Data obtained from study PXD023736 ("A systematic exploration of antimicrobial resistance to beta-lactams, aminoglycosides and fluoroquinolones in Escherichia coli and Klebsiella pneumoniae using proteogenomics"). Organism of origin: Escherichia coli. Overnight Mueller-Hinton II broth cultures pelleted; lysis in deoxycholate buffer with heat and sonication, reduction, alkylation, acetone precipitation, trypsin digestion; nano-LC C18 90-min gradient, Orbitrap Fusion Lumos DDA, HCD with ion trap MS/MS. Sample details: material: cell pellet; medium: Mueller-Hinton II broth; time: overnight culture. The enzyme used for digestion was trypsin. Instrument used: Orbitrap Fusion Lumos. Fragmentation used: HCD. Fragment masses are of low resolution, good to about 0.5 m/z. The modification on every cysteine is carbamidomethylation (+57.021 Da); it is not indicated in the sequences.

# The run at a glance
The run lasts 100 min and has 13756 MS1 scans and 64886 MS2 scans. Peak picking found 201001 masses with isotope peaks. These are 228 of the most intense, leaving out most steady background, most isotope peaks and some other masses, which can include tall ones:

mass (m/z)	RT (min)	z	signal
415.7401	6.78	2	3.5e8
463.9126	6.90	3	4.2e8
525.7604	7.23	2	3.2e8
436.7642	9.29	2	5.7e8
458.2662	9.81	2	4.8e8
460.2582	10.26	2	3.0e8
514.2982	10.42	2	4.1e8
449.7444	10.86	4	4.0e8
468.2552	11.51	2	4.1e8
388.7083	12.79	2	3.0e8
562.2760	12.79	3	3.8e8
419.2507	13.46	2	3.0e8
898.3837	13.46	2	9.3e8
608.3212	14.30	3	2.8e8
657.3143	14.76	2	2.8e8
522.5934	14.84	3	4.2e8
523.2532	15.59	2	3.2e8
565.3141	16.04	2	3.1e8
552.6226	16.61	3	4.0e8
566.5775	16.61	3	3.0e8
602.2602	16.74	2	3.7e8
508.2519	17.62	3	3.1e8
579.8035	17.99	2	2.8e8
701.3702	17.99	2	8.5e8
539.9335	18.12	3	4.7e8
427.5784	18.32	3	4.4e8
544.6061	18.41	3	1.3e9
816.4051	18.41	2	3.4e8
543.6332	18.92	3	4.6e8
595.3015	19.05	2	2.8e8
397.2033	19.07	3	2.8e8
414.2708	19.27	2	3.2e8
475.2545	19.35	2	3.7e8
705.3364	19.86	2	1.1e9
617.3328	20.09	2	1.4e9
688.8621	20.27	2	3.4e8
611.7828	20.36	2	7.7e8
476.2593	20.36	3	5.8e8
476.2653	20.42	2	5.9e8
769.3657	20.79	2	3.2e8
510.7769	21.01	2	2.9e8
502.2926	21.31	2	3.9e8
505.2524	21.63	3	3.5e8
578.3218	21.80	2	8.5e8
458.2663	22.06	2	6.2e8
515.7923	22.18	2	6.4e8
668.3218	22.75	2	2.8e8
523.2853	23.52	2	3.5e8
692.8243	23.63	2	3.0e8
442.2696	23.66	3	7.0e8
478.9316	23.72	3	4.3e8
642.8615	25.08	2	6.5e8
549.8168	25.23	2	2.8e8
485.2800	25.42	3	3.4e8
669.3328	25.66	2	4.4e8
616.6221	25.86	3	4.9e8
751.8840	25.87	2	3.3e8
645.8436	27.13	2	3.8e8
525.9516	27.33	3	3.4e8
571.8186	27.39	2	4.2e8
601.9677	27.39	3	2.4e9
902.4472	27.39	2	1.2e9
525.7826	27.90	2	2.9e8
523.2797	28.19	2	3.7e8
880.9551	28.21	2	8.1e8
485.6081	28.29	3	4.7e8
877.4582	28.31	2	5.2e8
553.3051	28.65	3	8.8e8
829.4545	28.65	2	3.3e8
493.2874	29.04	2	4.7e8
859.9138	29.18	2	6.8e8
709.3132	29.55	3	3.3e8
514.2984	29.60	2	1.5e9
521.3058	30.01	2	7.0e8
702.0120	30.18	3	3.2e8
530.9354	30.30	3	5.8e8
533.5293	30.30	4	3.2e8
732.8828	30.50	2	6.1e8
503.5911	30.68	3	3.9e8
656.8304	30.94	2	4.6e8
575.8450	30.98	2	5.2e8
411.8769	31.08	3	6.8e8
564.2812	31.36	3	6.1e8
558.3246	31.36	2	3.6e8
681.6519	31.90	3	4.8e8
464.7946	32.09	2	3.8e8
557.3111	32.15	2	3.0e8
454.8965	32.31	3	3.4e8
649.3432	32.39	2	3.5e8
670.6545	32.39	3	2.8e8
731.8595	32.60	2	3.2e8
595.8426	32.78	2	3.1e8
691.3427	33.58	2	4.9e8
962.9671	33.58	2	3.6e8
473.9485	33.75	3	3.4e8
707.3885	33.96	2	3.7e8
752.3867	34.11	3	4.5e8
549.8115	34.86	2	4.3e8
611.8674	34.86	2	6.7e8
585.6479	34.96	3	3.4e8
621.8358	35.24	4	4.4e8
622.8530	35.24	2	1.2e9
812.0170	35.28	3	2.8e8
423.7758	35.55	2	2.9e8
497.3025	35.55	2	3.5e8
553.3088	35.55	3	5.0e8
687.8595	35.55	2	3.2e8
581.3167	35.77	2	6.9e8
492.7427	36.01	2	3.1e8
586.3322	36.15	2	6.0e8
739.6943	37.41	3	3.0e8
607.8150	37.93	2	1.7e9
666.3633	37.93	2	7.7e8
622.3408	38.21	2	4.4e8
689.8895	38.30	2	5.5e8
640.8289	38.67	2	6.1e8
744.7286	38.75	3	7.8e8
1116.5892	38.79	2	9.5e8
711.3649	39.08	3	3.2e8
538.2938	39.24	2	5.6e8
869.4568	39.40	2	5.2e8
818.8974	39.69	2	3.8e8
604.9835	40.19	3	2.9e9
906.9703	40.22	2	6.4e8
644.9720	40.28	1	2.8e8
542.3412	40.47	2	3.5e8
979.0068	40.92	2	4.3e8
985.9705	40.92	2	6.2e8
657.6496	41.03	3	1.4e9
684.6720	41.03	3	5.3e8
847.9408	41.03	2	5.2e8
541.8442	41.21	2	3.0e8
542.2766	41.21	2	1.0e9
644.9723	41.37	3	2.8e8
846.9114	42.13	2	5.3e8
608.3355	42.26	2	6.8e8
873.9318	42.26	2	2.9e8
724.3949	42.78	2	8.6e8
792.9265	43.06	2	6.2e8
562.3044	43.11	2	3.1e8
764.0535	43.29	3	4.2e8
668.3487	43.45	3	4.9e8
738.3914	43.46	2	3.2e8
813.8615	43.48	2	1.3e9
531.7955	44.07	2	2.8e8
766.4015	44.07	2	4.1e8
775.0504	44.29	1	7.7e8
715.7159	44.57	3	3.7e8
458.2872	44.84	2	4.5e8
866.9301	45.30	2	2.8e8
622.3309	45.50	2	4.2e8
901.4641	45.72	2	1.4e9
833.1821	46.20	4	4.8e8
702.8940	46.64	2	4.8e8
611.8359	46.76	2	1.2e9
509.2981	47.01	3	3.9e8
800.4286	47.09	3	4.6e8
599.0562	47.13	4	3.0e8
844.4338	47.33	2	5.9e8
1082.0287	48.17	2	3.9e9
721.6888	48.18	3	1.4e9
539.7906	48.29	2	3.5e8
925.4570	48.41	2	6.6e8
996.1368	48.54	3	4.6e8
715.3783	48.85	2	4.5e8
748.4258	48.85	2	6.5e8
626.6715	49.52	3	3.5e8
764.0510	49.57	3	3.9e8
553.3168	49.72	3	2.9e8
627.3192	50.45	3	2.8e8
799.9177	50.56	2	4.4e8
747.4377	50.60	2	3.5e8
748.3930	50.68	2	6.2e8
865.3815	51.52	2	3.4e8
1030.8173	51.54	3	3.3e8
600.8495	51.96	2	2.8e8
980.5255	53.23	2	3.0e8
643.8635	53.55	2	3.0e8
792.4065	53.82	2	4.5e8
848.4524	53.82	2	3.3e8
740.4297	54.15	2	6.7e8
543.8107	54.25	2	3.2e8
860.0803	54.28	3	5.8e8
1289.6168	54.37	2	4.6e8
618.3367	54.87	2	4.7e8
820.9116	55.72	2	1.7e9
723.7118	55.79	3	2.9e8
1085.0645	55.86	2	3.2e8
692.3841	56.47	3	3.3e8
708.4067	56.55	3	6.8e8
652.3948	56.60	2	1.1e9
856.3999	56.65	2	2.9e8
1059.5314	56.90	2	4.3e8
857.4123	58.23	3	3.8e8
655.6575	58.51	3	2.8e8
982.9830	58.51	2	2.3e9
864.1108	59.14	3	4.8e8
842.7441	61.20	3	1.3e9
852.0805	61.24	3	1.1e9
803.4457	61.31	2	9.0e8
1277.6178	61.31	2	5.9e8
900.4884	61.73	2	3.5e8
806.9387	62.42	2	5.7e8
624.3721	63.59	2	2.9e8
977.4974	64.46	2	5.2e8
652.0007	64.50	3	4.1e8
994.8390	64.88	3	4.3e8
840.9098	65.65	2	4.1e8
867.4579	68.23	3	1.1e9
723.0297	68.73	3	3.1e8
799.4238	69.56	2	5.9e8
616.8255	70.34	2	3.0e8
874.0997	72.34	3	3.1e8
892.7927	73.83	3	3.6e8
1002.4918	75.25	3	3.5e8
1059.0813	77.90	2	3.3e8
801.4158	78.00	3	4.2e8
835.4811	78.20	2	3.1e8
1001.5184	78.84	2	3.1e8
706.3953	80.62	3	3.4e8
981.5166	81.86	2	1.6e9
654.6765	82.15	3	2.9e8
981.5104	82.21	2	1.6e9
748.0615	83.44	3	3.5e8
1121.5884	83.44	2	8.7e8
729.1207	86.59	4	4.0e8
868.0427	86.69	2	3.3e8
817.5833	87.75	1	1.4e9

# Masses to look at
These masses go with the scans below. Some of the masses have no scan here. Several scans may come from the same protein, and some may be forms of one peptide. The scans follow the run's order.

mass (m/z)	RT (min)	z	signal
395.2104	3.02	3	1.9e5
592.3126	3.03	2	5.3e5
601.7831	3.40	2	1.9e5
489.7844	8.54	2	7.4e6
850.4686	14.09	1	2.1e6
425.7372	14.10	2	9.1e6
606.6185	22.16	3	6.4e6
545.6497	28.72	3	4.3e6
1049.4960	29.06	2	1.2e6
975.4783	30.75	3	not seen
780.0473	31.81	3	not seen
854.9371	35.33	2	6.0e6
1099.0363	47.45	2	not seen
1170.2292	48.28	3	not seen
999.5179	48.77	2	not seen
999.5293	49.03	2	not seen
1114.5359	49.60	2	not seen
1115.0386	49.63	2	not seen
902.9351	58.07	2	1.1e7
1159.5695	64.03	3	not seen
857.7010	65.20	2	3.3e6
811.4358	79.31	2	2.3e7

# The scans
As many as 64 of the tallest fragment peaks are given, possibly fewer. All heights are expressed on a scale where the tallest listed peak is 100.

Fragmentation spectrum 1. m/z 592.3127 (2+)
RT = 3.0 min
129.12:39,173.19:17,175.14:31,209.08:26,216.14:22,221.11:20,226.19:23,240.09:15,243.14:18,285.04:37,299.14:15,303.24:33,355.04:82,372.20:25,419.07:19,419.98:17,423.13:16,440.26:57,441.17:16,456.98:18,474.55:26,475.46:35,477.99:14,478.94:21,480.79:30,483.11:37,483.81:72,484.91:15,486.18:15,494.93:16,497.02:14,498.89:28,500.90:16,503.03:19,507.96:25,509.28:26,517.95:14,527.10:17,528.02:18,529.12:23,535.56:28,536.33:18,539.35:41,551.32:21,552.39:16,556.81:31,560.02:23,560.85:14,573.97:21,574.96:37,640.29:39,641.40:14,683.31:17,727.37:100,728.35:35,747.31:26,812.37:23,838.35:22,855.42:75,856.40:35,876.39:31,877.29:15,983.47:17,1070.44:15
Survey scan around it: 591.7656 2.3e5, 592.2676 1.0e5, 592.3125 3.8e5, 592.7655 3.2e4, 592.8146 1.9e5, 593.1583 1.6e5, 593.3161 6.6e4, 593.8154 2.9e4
Identified fragments: 175.14 y1 +R, 303.24 y2 +Q, 440.26 y3 +H, 539.35 y4 +V, 640.29 y5 +T, 727.37 y6 +S, 855.42 y7 +Q, 983.47 y8 +Q, 1070.44 y9 +S, 173.19 a2, 441.17 y3 13C, 641.40 y5 13C, 728.35 y6 13C, 856.40 y7 13C
Sequence: LSQQSTVHQR, probability 0.99
Source protein: UvrABC system protein C (uvrC, P0A8G2)

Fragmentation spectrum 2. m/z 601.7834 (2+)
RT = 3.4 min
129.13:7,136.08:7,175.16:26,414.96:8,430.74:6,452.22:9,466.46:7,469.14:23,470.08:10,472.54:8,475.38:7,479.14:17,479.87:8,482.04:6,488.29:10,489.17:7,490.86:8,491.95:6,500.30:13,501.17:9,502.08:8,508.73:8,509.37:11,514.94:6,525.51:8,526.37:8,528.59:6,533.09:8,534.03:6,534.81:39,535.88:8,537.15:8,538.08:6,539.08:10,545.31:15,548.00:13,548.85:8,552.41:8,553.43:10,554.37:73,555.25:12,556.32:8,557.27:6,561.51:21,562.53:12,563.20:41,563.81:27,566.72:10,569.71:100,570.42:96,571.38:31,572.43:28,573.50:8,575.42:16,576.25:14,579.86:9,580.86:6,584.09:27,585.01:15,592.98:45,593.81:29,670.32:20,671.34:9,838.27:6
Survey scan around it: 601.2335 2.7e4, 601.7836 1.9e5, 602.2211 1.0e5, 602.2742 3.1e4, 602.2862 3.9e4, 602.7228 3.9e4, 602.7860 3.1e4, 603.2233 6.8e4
Identified fragments: 175.16 y1 +R, 569.71 y5, 670.32 y6 +T, 533.09 b4, 552.41 y5-NH3, 129.13 a1, 592.98 parent-H2O(2+), 671.34 y6 13C
Sequence: RM[+15.9949]NDTPPAER, probability 0.98
Source protein: Maltose/maltodextrin import ATP-binding protein MalK (malK, P68188)

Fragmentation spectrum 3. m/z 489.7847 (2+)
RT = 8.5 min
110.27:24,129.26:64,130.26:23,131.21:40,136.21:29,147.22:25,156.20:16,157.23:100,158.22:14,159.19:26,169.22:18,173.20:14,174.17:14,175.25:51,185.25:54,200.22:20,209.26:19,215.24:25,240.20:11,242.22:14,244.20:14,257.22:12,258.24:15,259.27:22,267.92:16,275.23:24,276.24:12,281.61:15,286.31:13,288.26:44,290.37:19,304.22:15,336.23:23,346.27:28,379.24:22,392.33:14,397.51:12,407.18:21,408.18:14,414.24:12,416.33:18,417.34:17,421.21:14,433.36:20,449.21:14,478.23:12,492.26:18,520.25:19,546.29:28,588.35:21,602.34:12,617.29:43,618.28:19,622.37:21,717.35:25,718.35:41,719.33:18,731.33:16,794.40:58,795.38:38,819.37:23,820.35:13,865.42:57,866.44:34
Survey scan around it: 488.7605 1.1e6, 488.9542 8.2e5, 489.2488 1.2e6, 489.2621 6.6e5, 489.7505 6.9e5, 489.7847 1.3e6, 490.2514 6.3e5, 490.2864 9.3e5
Identified fragments: 147.22 y1 +K, 275.23 y2 +K, 346.27 y3 +A, 622.37 y5 +YI, 794.40 y7 +GD, 865.42 y8 +A, 433.36 y8(2+), 185.25 b2 +IA, 242.22 b3 +G, 520.25 b5 +DY, 129.26 y1-H2O, 257.22 y2-H2O, 258.24 y2-NH3, 157.23 a2, 136.21 immonium Y, 795.38 y7 13C, 866.44 y8 13C
Sequence: IAGDYIAKK, probability 0.99
Source protein: Ribose import binding protein RbsB (rbsB, P02925)

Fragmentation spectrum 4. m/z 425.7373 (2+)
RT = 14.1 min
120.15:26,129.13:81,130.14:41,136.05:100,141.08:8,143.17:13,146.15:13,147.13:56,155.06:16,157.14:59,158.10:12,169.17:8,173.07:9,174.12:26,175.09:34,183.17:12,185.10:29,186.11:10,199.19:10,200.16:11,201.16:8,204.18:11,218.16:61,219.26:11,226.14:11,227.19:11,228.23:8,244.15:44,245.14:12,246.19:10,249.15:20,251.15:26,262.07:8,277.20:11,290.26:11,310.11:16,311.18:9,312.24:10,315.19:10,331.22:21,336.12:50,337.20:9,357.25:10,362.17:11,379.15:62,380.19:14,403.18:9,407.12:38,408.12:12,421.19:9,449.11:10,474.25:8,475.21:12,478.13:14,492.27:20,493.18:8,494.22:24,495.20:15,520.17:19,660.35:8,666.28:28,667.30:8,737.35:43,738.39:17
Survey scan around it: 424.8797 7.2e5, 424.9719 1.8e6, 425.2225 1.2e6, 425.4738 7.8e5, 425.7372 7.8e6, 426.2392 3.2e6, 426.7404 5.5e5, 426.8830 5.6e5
Relative to scan 3, this peptide measures about 128.09 Da lighter. Recurring here: that scan's b2, b5 and y1. Moved by the same mass: that scan's y3 to 218.16 (y2 here), y5 to 494.22 (y4 here), y7 to 666.28 (y6 here), y8 to 737.35 (y7 here).
Identified fragments: 147.13 y1 +K, 218.16 y2 +A, 331.22 y3 +I, 494.22 y4 +Y, 666.28 y6 +GD, 737.35 y7 +A, 185.10 b2 +IA, 357.25 b4 +GD, 520.17 b5 +Y, 129.13 y1-H2O, 200.16 y2-H2O, 157.14 a2, 136.05 immonium Y, 667.30 y6 13C, 738.39 y7 13C
Sequence: IAGDYIAK, probability 0.99
Source protein: Ribose import binding protein RbsB (rbsB, P02925)

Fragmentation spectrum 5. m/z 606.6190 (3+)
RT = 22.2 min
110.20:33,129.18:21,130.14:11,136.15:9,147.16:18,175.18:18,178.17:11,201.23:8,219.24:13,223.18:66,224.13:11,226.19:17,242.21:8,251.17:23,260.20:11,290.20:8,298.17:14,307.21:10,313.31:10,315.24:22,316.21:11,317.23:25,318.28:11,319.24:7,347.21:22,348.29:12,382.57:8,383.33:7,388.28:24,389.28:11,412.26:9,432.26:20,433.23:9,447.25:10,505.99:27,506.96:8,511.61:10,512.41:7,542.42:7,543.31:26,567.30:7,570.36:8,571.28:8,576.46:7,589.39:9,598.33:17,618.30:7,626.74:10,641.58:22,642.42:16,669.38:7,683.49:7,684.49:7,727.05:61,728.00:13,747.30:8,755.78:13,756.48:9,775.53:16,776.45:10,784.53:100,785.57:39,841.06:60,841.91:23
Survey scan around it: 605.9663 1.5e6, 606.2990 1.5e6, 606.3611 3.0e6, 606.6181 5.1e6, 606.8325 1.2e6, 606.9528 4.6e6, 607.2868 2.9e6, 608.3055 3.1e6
Identified fragments: 175.18 y1 +R, 447.25 y6(2+), 511.61 y7(2+) +E, 576.46 y8(2+) +E, 626.74 y9(2+) +T, 683.49 y10(2+) +L, 727.05 y11(2+) +S, 784.53 y12(2+) +D, 841.06 y13(2+) +I, 251.17 b2 +HI, 747.30 y5-NH3, 567.30 y8-H2O(2+), 223.18 a2, 110.20 immonium H
Sequence: HIDSLTEEEENW[+3.9949]RR, probability 0.85; else something unlisted, probability 0.15
Source protein: Probable phosphoglycerate mutase GpmB (gpmB, P0A7A3)

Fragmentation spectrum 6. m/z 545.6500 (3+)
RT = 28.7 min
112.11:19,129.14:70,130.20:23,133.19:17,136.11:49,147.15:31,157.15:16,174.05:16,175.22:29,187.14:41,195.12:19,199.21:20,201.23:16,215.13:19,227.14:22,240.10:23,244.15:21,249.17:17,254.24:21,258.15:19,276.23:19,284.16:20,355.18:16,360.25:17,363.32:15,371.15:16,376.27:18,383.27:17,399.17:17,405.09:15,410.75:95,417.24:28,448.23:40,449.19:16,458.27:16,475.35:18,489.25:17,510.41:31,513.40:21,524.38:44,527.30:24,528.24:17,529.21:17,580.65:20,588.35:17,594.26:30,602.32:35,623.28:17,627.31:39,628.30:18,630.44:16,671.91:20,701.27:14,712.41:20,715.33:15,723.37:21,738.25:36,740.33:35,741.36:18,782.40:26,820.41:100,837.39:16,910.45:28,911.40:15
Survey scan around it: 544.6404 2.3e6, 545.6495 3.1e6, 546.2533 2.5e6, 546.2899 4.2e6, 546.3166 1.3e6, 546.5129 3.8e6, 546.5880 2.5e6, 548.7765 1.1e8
Identified fragments: 147.15 y1 +K, 376.27 y3 +TQ, 475.35 y4 +V, 588.35 y5 +L, 363.32 y6(2+) +H, 782.40 y7 +G, 448.23 y8(2+) +I, 513.40 b4, 627.31 b5 +N, 910.45 b8 +LIG, 524.38 b9(2+) +H, 630.44 b11(2+) +LV, 258.15 y2-NH3, 458.27 y4-NH3, 723.37 b6-NH3, 671.91 b12-H2O(2+), 712.41 a6, 740.33 b6 or y13(2+), 628.30 b5 13C, 911.40 b8 13C
Sequence: RVQENLIGHLVTQK, probability 0.99
Source protein: Protein Syd (syd, Q8X6T2)

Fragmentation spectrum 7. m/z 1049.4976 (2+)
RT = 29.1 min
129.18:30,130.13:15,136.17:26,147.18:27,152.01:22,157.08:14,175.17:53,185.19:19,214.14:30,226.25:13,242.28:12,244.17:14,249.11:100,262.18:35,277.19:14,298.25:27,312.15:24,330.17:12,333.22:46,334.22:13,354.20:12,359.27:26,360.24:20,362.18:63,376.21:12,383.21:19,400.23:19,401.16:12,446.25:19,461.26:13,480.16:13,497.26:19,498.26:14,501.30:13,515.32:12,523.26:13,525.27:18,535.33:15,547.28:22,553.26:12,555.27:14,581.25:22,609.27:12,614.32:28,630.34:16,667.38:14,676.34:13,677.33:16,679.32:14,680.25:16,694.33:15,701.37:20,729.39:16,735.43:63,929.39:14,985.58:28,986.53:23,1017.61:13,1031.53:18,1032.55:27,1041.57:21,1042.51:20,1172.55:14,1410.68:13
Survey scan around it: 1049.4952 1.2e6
Identified fragments: 147.18 y1 +K, 262.18 y2 +D, 333.22 y3 +A, 446.25 y4 +L, 547.28 y5 +T, 694.33 y6 +M[+15.9949], 249.11 b2 +TM[+15.9949], 362.18 b3 +I, 525.27 b4 +Y, 667.38 b11(2+), 129.18 y1-H2O, 244.17 y2-H2O, 676.34 y6-H2O, 677.33 y6-NH3, 497.26 a4 or y9(2+), 136.17 immonium Y
Sequence: TM[+15.9949]IYVTHDQVEAM[+15.9949]TLADK, probability 0.99
Source protein: Maltose/maltodextrin import ATP-binding protein MalK (malK, P68188)

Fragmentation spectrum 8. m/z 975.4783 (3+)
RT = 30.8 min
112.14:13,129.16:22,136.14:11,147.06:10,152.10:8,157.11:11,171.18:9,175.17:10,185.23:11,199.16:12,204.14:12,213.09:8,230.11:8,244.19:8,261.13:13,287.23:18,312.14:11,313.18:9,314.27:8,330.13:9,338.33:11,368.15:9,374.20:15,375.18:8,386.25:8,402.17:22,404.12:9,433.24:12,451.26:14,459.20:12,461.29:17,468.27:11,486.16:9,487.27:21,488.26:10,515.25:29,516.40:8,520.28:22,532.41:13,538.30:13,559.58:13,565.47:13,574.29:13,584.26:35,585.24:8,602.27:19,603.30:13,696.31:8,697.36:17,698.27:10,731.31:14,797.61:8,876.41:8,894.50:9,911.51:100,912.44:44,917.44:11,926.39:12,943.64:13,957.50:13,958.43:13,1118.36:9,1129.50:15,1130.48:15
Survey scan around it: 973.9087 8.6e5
Identified fragments: 147.06 y1 +K, 204.14 y2 +G, 433.24 y4 +ND, 532.41 y5 +V, 731.31 y7 +KA, 917.44 y9 +GE, 1129.50 y11 +PD, 565.47 y11(2+), 185.23 b2 +AL, 129.16 y1-H2O, 515.25 y5-NH3, 157.11 a2 or b3(2+), 468.27 b5-NH3 or y14(3+), 516.40 y5-NH3 13C
Sequence: ALQTAGKSDVM[+15.9949]VVGFDGTPDGEKAVNDGK via the M+2 peak, probability 0.90
Source protein: Ribose import binding protein RbsB (rbsB, P02925)

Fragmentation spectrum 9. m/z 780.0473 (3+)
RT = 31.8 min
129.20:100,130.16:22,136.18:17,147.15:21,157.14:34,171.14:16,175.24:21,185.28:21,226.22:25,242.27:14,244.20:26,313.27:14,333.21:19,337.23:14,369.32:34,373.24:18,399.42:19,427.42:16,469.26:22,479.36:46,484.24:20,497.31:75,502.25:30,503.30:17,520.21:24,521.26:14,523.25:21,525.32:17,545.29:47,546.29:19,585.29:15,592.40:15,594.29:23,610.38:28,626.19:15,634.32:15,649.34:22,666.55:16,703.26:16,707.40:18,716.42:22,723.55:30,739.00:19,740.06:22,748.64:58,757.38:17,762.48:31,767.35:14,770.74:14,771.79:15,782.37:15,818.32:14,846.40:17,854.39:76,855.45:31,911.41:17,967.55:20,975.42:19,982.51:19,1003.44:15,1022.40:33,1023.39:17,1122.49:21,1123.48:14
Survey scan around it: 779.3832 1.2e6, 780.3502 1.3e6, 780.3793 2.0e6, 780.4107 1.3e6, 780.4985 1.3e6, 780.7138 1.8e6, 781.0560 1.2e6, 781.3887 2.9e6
Identified fragments: 147.15 y1 +K, 333.21 y3 +GE, 545.29 y5 +PD, 703.26 y7 +GT, 818.32 y8 +D, 1022.40 y10 +GF, 185.28 b2 +AL, 313.27 b3 +Q, 757.38 b8, 1003.44 b20(2+), 129.20 y1-H2O, 525.32 b6-NH3, 854.39 b9-H2O, 157.14 a2, 546.29 y5 13C, 855.45 b9-H2O 13C, 1023.39 y10 13C
Sequence: ALQTAGKSDVM[+15.9949]VVGFDGTPDGEK, probability 0.90
Source protein: Ribose import binding protein RbsB (rbsB, P02925)

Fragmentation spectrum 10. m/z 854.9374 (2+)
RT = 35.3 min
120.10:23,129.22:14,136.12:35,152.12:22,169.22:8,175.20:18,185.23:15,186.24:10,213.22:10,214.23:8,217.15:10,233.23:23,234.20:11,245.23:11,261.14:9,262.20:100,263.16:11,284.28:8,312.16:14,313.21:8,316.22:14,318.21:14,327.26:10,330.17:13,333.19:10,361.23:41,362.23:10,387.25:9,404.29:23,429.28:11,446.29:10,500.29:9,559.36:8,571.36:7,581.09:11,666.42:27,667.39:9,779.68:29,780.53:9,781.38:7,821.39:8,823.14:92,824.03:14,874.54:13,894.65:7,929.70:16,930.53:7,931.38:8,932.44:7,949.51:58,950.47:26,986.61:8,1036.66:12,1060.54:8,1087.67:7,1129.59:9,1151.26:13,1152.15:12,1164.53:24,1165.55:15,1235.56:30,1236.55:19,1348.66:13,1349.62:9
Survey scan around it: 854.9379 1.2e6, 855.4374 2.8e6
Identified fragments: 404.29 y3 +RTK, 666.42 y5 +FD, 949.51 y8 +PAD, 1164.53 y10 +SQ, 1235.56 y11 +A, 1348.66 y12 +L, 262.20 b2 +FN, 361.23 b3 +V, 129.22 y1-H2O, 387.25 y3-NH3, 1060.54 y9-NH3, 245.23 b2-NH3, 333.19 a3, 446.29 a4, 362.23 b3 13C, 667.39 y5 13C, 950.47 y8 13C, 1165.55 y10 13C, 1236.55 y11 13C, 1349.62 y12 13C
Sequence: FNVLASQPADFDRTK, probability 0.99
Source protein: a variant or close relative of Ribose import binding protein RbsB (rbsB, P02925)

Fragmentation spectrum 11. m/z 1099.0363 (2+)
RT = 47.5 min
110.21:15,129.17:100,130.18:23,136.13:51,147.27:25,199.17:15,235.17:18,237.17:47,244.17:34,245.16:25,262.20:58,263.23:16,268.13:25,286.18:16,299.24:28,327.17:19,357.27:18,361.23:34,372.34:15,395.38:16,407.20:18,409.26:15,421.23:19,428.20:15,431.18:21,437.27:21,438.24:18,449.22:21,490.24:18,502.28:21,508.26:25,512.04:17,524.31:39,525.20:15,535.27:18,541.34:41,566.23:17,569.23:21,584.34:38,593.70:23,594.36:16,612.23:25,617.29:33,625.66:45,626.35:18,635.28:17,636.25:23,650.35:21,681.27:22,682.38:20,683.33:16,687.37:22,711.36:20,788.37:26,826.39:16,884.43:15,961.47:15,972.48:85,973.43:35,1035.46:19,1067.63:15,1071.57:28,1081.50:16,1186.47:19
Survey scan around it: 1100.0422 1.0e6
Identified fragments: 147.27 y1 +K, 262.20 y2 +D, 361.23 y3 +V, 524.31 y4 +Y, 687.37 y5 +Y, 788.37 y6 +T, 972.48 y8 +PS, 1071.57 y9 +V, 508.26 b4, 636.25 b6 +GA, 129.17 y1-H2O, 244.17 y2-H2O, 490.24 b4-H2O, 237.17 a2, 136.13 immonium Y, 525.20 y4 13C, 973.43 y8 13C
Sequence: TYKDGAYDLVVPSTYYVDK, probability 0.99
Source protein: Spermidine/putrescine-binding periplasmic protein (potD, P0AFK9)

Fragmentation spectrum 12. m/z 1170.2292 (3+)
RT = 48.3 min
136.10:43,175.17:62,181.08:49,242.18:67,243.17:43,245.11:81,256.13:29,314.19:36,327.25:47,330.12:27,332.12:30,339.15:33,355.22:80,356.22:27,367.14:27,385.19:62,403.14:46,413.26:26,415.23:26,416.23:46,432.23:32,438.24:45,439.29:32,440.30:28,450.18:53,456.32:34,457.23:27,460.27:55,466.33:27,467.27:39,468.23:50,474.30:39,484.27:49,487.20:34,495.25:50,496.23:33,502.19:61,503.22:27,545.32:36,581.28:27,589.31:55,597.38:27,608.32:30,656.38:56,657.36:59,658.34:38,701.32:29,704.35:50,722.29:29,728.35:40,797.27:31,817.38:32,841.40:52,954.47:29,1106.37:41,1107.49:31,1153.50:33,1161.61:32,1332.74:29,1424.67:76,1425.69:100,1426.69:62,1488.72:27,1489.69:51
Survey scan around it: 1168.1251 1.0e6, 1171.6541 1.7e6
Identified fragments: no ion series assigned
Sequence: no reliable match

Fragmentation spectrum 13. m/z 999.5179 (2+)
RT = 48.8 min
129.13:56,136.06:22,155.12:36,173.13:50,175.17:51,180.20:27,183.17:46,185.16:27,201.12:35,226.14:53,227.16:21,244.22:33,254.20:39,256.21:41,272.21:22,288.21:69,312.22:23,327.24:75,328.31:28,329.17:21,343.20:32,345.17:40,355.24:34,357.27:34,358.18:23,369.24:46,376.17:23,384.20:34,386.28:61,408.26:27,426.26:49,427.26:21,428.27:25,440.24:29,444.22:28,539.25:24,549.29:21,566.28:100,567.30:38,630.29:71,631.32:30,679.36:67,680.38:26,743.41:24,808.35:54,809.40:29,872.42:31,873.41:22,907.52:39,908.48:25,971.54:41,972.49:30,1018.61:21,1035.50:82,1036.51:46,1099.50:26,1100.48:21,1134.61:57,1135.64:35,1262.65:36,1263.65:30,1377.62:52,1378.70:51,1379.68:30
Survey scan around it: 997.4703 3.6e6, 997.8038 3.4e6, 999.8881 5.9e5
Identified fragments: 175.17 y1 +R, 386.28 y3 +PN, 630.29 y5 +PM[+15.9949], 743.41 y6 +L, 872.42 y7 +E, 971.54 y8 +V, 1099.50 y9 +Q, 201.12 b2 +VT, 272.21 b3 +A, 444.22 b5 +TA, 183.17 b2-H2O, 254.20 b3-H2O, 355.24 b4-H2O, 426.26 b5-H2O, 539.25 b6-H2O, 173.13 a2, 244.22 a3, 631.32 y5 13C, 873.41 y7 13C, 972.49 y8 13C, 1100.48 y9 13C
Sequence: VTATAIDQVQVELPM[+15.9949]PNR, probability 0.99
Source protein: Maltose/maltodextrin import ATP-binding protein MalK (malK, P68188)

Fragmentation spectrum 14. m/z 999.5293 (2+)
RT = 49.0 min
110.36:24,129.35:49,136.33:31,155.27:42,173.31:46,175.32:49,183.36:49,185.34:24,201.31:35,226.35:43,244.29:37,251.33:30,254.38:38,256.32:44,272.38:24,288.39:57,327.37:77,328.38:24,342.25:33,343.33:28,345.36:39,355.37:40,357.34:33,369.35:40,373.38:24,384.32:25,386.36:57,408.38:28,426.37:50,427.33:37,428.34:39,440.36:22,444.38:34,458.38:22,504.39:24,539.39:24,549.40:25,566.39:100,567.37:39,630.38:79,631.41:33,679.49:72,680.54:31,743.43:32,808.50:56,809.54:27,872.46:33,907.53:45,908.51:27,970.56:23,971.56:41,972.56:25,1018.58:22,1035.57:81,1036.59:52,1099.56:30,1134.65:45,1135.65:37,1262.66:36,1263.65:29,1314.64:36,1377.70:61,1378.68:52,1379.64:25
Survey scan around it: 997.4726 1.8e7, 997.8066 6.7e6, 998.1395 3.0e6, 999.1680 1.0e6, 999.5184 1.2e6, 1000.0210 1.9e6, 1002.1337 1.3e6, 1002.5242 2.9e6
The same precursor as scan 13 and at about the same time. Shared peaks include that scan's b5, y1, y3, y5, y6, y7, y8 and y9.
Identified fragments: 175.32 y1 +R, 386.36 y3 +PN, 630.38 y5 +PM[+15.9949], 743.43 y6 +L, 872.46 y7 +E, 971.56 y8 +V, 1099.56 y9 +Q, 201.31 b2 +VT, 272.38 b3 +A, 373.38 b4 +T, 444.38 b5 +A, 355.37 b4-H2O, 426.37 b5-H2O, 539.39 b6-H2O, 173.31 a2, 244.29 a3, 631.41 y5 13C, 972.56 y8 13C
Sequence: VTATAIDQVQVELPM[+15.9949]PNR, probability 0.90
Source protein: Maltose/maltodextrin import ATP-binding protein MalK (malK, P68188)

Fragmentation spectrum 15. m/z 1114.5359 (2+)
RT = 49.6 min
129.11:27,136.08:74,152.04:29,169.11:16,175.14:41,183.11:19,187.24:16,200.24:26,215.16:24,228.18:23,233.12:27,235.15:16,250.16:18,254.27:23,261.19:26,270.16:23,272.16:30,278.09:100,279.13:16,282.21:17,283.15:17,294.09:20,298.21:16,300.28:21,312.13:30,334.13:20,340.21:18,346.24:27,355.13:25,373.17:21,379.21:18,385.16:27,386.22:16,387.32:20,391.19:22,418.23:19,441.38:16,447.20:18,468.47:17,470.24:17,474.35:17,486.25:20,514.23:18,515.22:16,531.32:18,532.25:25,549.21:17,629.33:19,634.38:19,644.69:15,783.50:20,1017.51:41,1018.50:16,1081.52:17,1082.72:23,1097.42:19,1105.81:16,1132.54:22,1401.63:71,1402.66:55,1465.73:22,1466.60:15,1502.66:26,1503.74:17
Identified fragments: 175.14 y1 +R, 387.32 y3 +VL, 629.33 y5 +NQ, 1081.52 y9, 1465.73 y13, 278.09 b2 +YN, 391.19 b3 +I, 549.21 b5 +TG, 270.16 y2-H2O, 261.19 b2-NH3, 373.17 b3-H2O, 474.35 b4-H2O, 531.32 b5-H2O, 532.25 b5-NH3, 250.16 a2, 634.38 a6, 1105.81 parent-H2O(2+), 1466.60 y13 13C
Sequence: YNITGITPGDDYAAM[+15.9949]NQVLR, probability 0.99
Source protein: UvrABC system protein C (uvrC, P0A8G2)

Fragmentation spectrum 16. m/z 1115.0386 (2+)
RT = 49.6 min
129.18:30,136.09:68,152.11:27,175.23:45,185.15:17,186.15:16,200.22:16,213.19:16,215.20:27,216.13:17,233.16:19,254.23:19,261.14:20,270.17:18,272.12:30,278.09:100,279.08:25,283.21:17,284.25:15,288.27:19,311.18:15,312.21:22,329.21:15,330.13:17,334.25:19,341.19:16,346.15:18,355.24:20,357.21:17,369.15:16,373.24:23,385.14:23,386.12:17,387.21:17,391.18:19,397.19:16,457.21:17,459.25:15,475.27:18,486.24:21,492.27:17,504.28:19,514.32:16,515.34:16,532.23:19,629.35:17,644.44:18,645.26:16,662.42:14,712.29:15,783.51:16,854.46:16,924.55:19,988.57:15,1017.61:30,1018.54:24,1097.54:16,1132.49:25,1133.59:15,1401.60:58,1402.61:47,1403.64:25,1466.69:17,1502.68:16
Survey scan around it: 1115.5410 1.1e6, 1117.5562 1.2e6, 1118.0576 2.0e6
Identified fragments: 175.23 y1 +R, 288.27 y2 +L, 629.35 y5 +NQV, 278.09 b2 +YN, 391.18 b3 +I, 492.27 b4 +T, 662.42 b6 +GI, 270.17 y2-H2O, 261.14 b2-NH3, 373.24 b3-H2O, 475.27 b4-NH3, 532.23 b5-NH3, 644.44 b6-H2O
Sequence: YNITGITPGDDYAAM[+15.9949]NQVLR via the M+1 peak, probability 0.85; else something unlisted, probability 0.15
Source protein: UvrABC system protein C (uvrC, P0A8G2)

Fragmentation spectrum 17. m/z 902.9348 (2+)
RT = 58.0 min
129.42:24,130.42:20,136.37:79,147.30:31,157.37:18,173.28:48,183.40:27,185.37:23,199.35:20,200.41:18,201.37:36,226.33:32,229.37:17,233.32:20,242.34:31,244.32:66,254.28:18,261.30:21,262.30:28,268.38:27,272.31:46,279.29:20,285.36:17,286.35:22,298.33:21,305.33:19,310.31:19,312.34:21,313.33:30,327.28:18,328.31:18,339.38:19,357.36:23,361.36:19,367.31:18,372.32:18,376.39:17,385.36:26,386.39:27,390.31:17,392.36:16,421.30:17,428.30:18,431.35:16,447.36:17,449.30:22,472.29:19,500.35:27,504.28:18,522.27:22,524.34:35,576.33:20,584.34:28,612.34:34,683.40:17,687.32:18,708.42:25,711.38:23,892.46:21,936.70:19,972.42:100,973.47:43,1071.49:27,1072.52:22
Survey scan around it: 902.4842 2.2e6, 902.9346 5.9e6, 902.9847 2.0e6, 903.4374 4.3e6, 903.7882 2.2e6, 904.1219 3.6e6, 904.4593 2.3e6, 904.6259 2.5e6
Against scan 11, this peptide measures about 392.20 Da lighter. Shared peaks include that scan's y1, y2, y3, y4, y5, y8 and y9. Moved by the same mass: scan 11's b6 to 244.32 (b3 here).
Identified fragments: 147.30 y1 +K, 262.30 y2 +D, 361.36 y3 +V, 524.34 y4 +Y, 687.32 y5 +Y, 972.42 y8 +PST, 1071.49 y9 +V, 173.28 b2 +DG, 244.32 b3 +A, 522.27 b5 +YD, 226.33 b3-H2O, 504.28 b5-H2O, 136.37 immonium Y, 973.47 y8 13C, 1072.52 y9 13C
Sequence: DGAYDLVVPSTYYVDK, probability 0.99
Source protein: Spermidine/putrescine-binding periplasmic protein (potD, P0AFK9)

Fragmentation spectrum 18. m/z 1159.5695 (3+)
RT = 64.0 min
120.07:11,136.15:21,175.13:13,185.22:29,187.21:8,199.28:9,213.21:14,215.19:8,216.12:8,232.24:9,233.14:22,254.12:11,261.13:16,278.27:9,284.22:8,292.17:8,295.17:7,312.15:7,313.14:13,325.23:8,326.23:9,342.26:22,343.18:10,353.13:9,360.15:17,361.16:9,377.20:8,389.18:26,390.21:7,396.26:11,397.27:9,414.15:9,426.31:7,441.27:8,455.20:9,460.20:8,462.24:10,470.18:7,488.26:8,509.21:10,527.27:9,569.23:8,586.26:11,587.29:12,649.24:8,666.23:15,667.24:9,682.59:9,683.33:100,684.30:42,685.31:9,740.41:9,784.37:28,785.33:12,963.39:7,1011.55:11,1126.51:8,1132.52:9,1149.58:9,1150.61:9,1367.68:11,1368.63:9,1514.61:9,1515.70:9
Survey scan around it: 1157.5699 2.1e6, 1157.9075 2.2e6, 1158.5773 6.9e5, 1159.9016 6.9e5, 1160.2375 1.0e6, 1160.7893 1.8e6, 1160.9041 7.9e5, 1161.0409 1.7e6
Identified fragments: 175.13 y1 +R, 232.24 y2 +G, 360.15 y3 +Q, 586.26 y5 +PE, 683.33 y6 +P, 784.37 y7 +T, 1011.55 y9 +NI, 1126.51 y10 +D, 455.20 b4, 963.39 b9, 1149.58 b11 +AD, 1367.68 b13 +FA, 1514.61 b14 +F, 215.19 y2-NH3, 569.23 y5-NH3, 666.23 y6-NH3, 1132.52 b11-NH3, 120.07 immonium F, 136.15 immonium Y, 667.24 y6-NH3 13C, 684.30 y6 13C, 785.33 y7 13C, 1368.63 b13 13C, 1515.70 b14 13C
Sequence: IIDIVQSHGADFAFPSQTLYM[+15.9949]DNITPPEQGR, probability 0.99
Source protein: Low conductance mechanosensitive channel YnaI (ynaI, P0AEB6)

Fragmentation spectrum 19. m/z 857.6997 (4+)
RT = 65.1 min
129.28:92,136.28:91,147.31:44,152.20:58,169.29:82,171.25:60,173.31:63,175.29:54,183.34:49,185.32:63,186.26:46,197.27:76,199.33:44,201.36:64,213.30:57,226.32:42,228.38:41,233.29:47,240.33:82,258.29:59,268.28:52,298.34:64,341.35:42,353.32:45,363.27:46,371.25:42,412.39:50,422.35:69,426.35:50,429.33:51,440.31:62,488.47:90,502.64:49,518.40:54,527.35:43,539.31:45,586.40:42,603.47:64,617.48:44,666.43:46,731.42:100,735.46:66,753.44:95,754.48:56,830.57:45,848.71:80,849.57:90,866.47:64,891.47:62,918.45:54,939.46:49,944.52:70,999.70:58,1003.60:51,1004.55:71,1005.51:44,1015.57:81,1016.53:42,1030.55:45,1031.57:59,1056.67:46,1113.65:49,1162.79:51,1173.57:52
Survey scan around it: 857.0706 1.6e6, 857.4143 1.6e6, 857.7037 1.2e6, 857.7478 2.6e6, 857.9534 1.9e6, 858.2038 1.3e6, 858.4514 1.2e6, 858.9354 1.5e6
Identified fragments: 175.29 y1 +R, 488.47 y4 +LTV, 603.47 y5 +D, 731.42 y6 +Q, 830.57 y7 +V, 944.52 y8 +N, 1015.57 y9 +A, 999.70 y18(2+), 1113.65 y20(2+) +LD, 891.47 b8, 1004.55 b9 +L, 1005.51 b9 13C, 1016.53 y9 13C
Sequence: EADKLGYNLVVLDSQNN[+0.9840]PAKELANVQDLTVR, probability 0.30; else EADKLGYNLVVLDSQN[+0.9840]NPAKELANVQDLTVR, probability 0.30; else EADKLGYNLVVLDSQNNPAKELANVQDLTVR via the M+1 peak, probability 0.15; else EADKLGYNLVVLDSQ[+0.9840]NNPAKELANVQDLTVR, probability 0.15
Source protein: Ribose import binding protein RbsB (rbsB, P02925)

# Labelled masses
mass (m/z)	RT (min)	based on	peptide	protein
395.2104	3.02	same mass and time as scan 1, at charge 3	LSQQSTVHQR	uvrC
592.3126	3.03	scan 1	LSQQSTVHQR	uvrC
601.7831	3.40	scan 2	RM[+15.9949]NDTPPAER	malK
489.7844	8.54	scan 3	IAGDYIAKK	rbsB
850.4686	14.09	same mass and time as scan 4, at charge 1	IAGDYIAK	rbsB
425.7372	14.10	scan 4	IAGDYIAK	rbsB
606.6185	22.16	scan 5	HIDSLTEEEENW[+3.9949]RR	gpmB
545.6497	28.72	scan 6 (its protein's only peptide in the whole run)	RVQENLIGHLVTQK	syd (rests on one peptide)
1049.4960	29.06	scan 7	TM[+15.9949]IYVTHDQVEAM[+15.9949]TLADK	malK
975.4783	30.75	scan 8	ALQTAGKSDVM[+15.9949]VVGFDGTPDGEKAVNDGK via the M+2 peak	rbsB
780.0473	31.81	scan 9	ALQTAGKSDVM[+15.9949]VVGFDGTPDGEK	rbsB
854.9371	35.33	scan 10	FNVLASQPADFDRTK	a variant or close relative of rbsB
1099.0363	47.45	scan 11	TYKDGAYDLVVPSTYYVDK	potD
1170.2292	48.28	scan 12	unknown	-
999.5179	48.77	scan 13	VTATAIDQVQVELPM[+15.9949]PNR	malK
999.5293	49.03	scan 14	VTATAIDQVQVELPM[+15.9949]PNR	malK
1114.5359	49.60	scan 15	YNITGITPGDDYAAM[+15.9949]NQVLR	uvrC
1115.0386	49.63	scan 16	YNITGITPGDDYAAM[+15.9949]NQVLR via the M+1 peak	uvrC
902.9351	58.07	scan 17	DGAYDLVVPSTYYVDK	potD
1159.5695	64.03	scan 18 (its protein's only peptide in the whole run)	IIDIVQSHGADFAFPSQTLYM[+15.9949]DNITPPEQGR	ynaI (rests on one peptide)
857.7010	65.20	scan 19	EADKLGYNLVVLDSQNN[+0.9840]PAKELANVQDLTVR (modification uncertain)	rbsB
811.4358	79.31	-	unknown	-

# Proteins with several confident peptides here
- Scans 1, 15 and 16: 2 peptides of UvrABC system protein C (uvrC, P0A8G2). These scans cover residues 370-379 and 428-447 of its 610 residues.
- Scans 2, 7, 13 and 14: 3 peptides of Maltose/maltodextrin import ATP-binding protein MalK (malK, P68188). These scans cover residues 66-75, 186-203 and 246-263 of its 371 residues.
- Scans 3, 4, 8, 9, 10 and 19: 6 peptides of Ribose import binding protein RbsB (rbsB, P02925) or of its close relatives.
- Scans 11 and 17: 2 peptides of Spermidine/putrescine-binding periplasmic protein (potD, P0AFK9). These scans cover residues 71-89 of its 348 residues.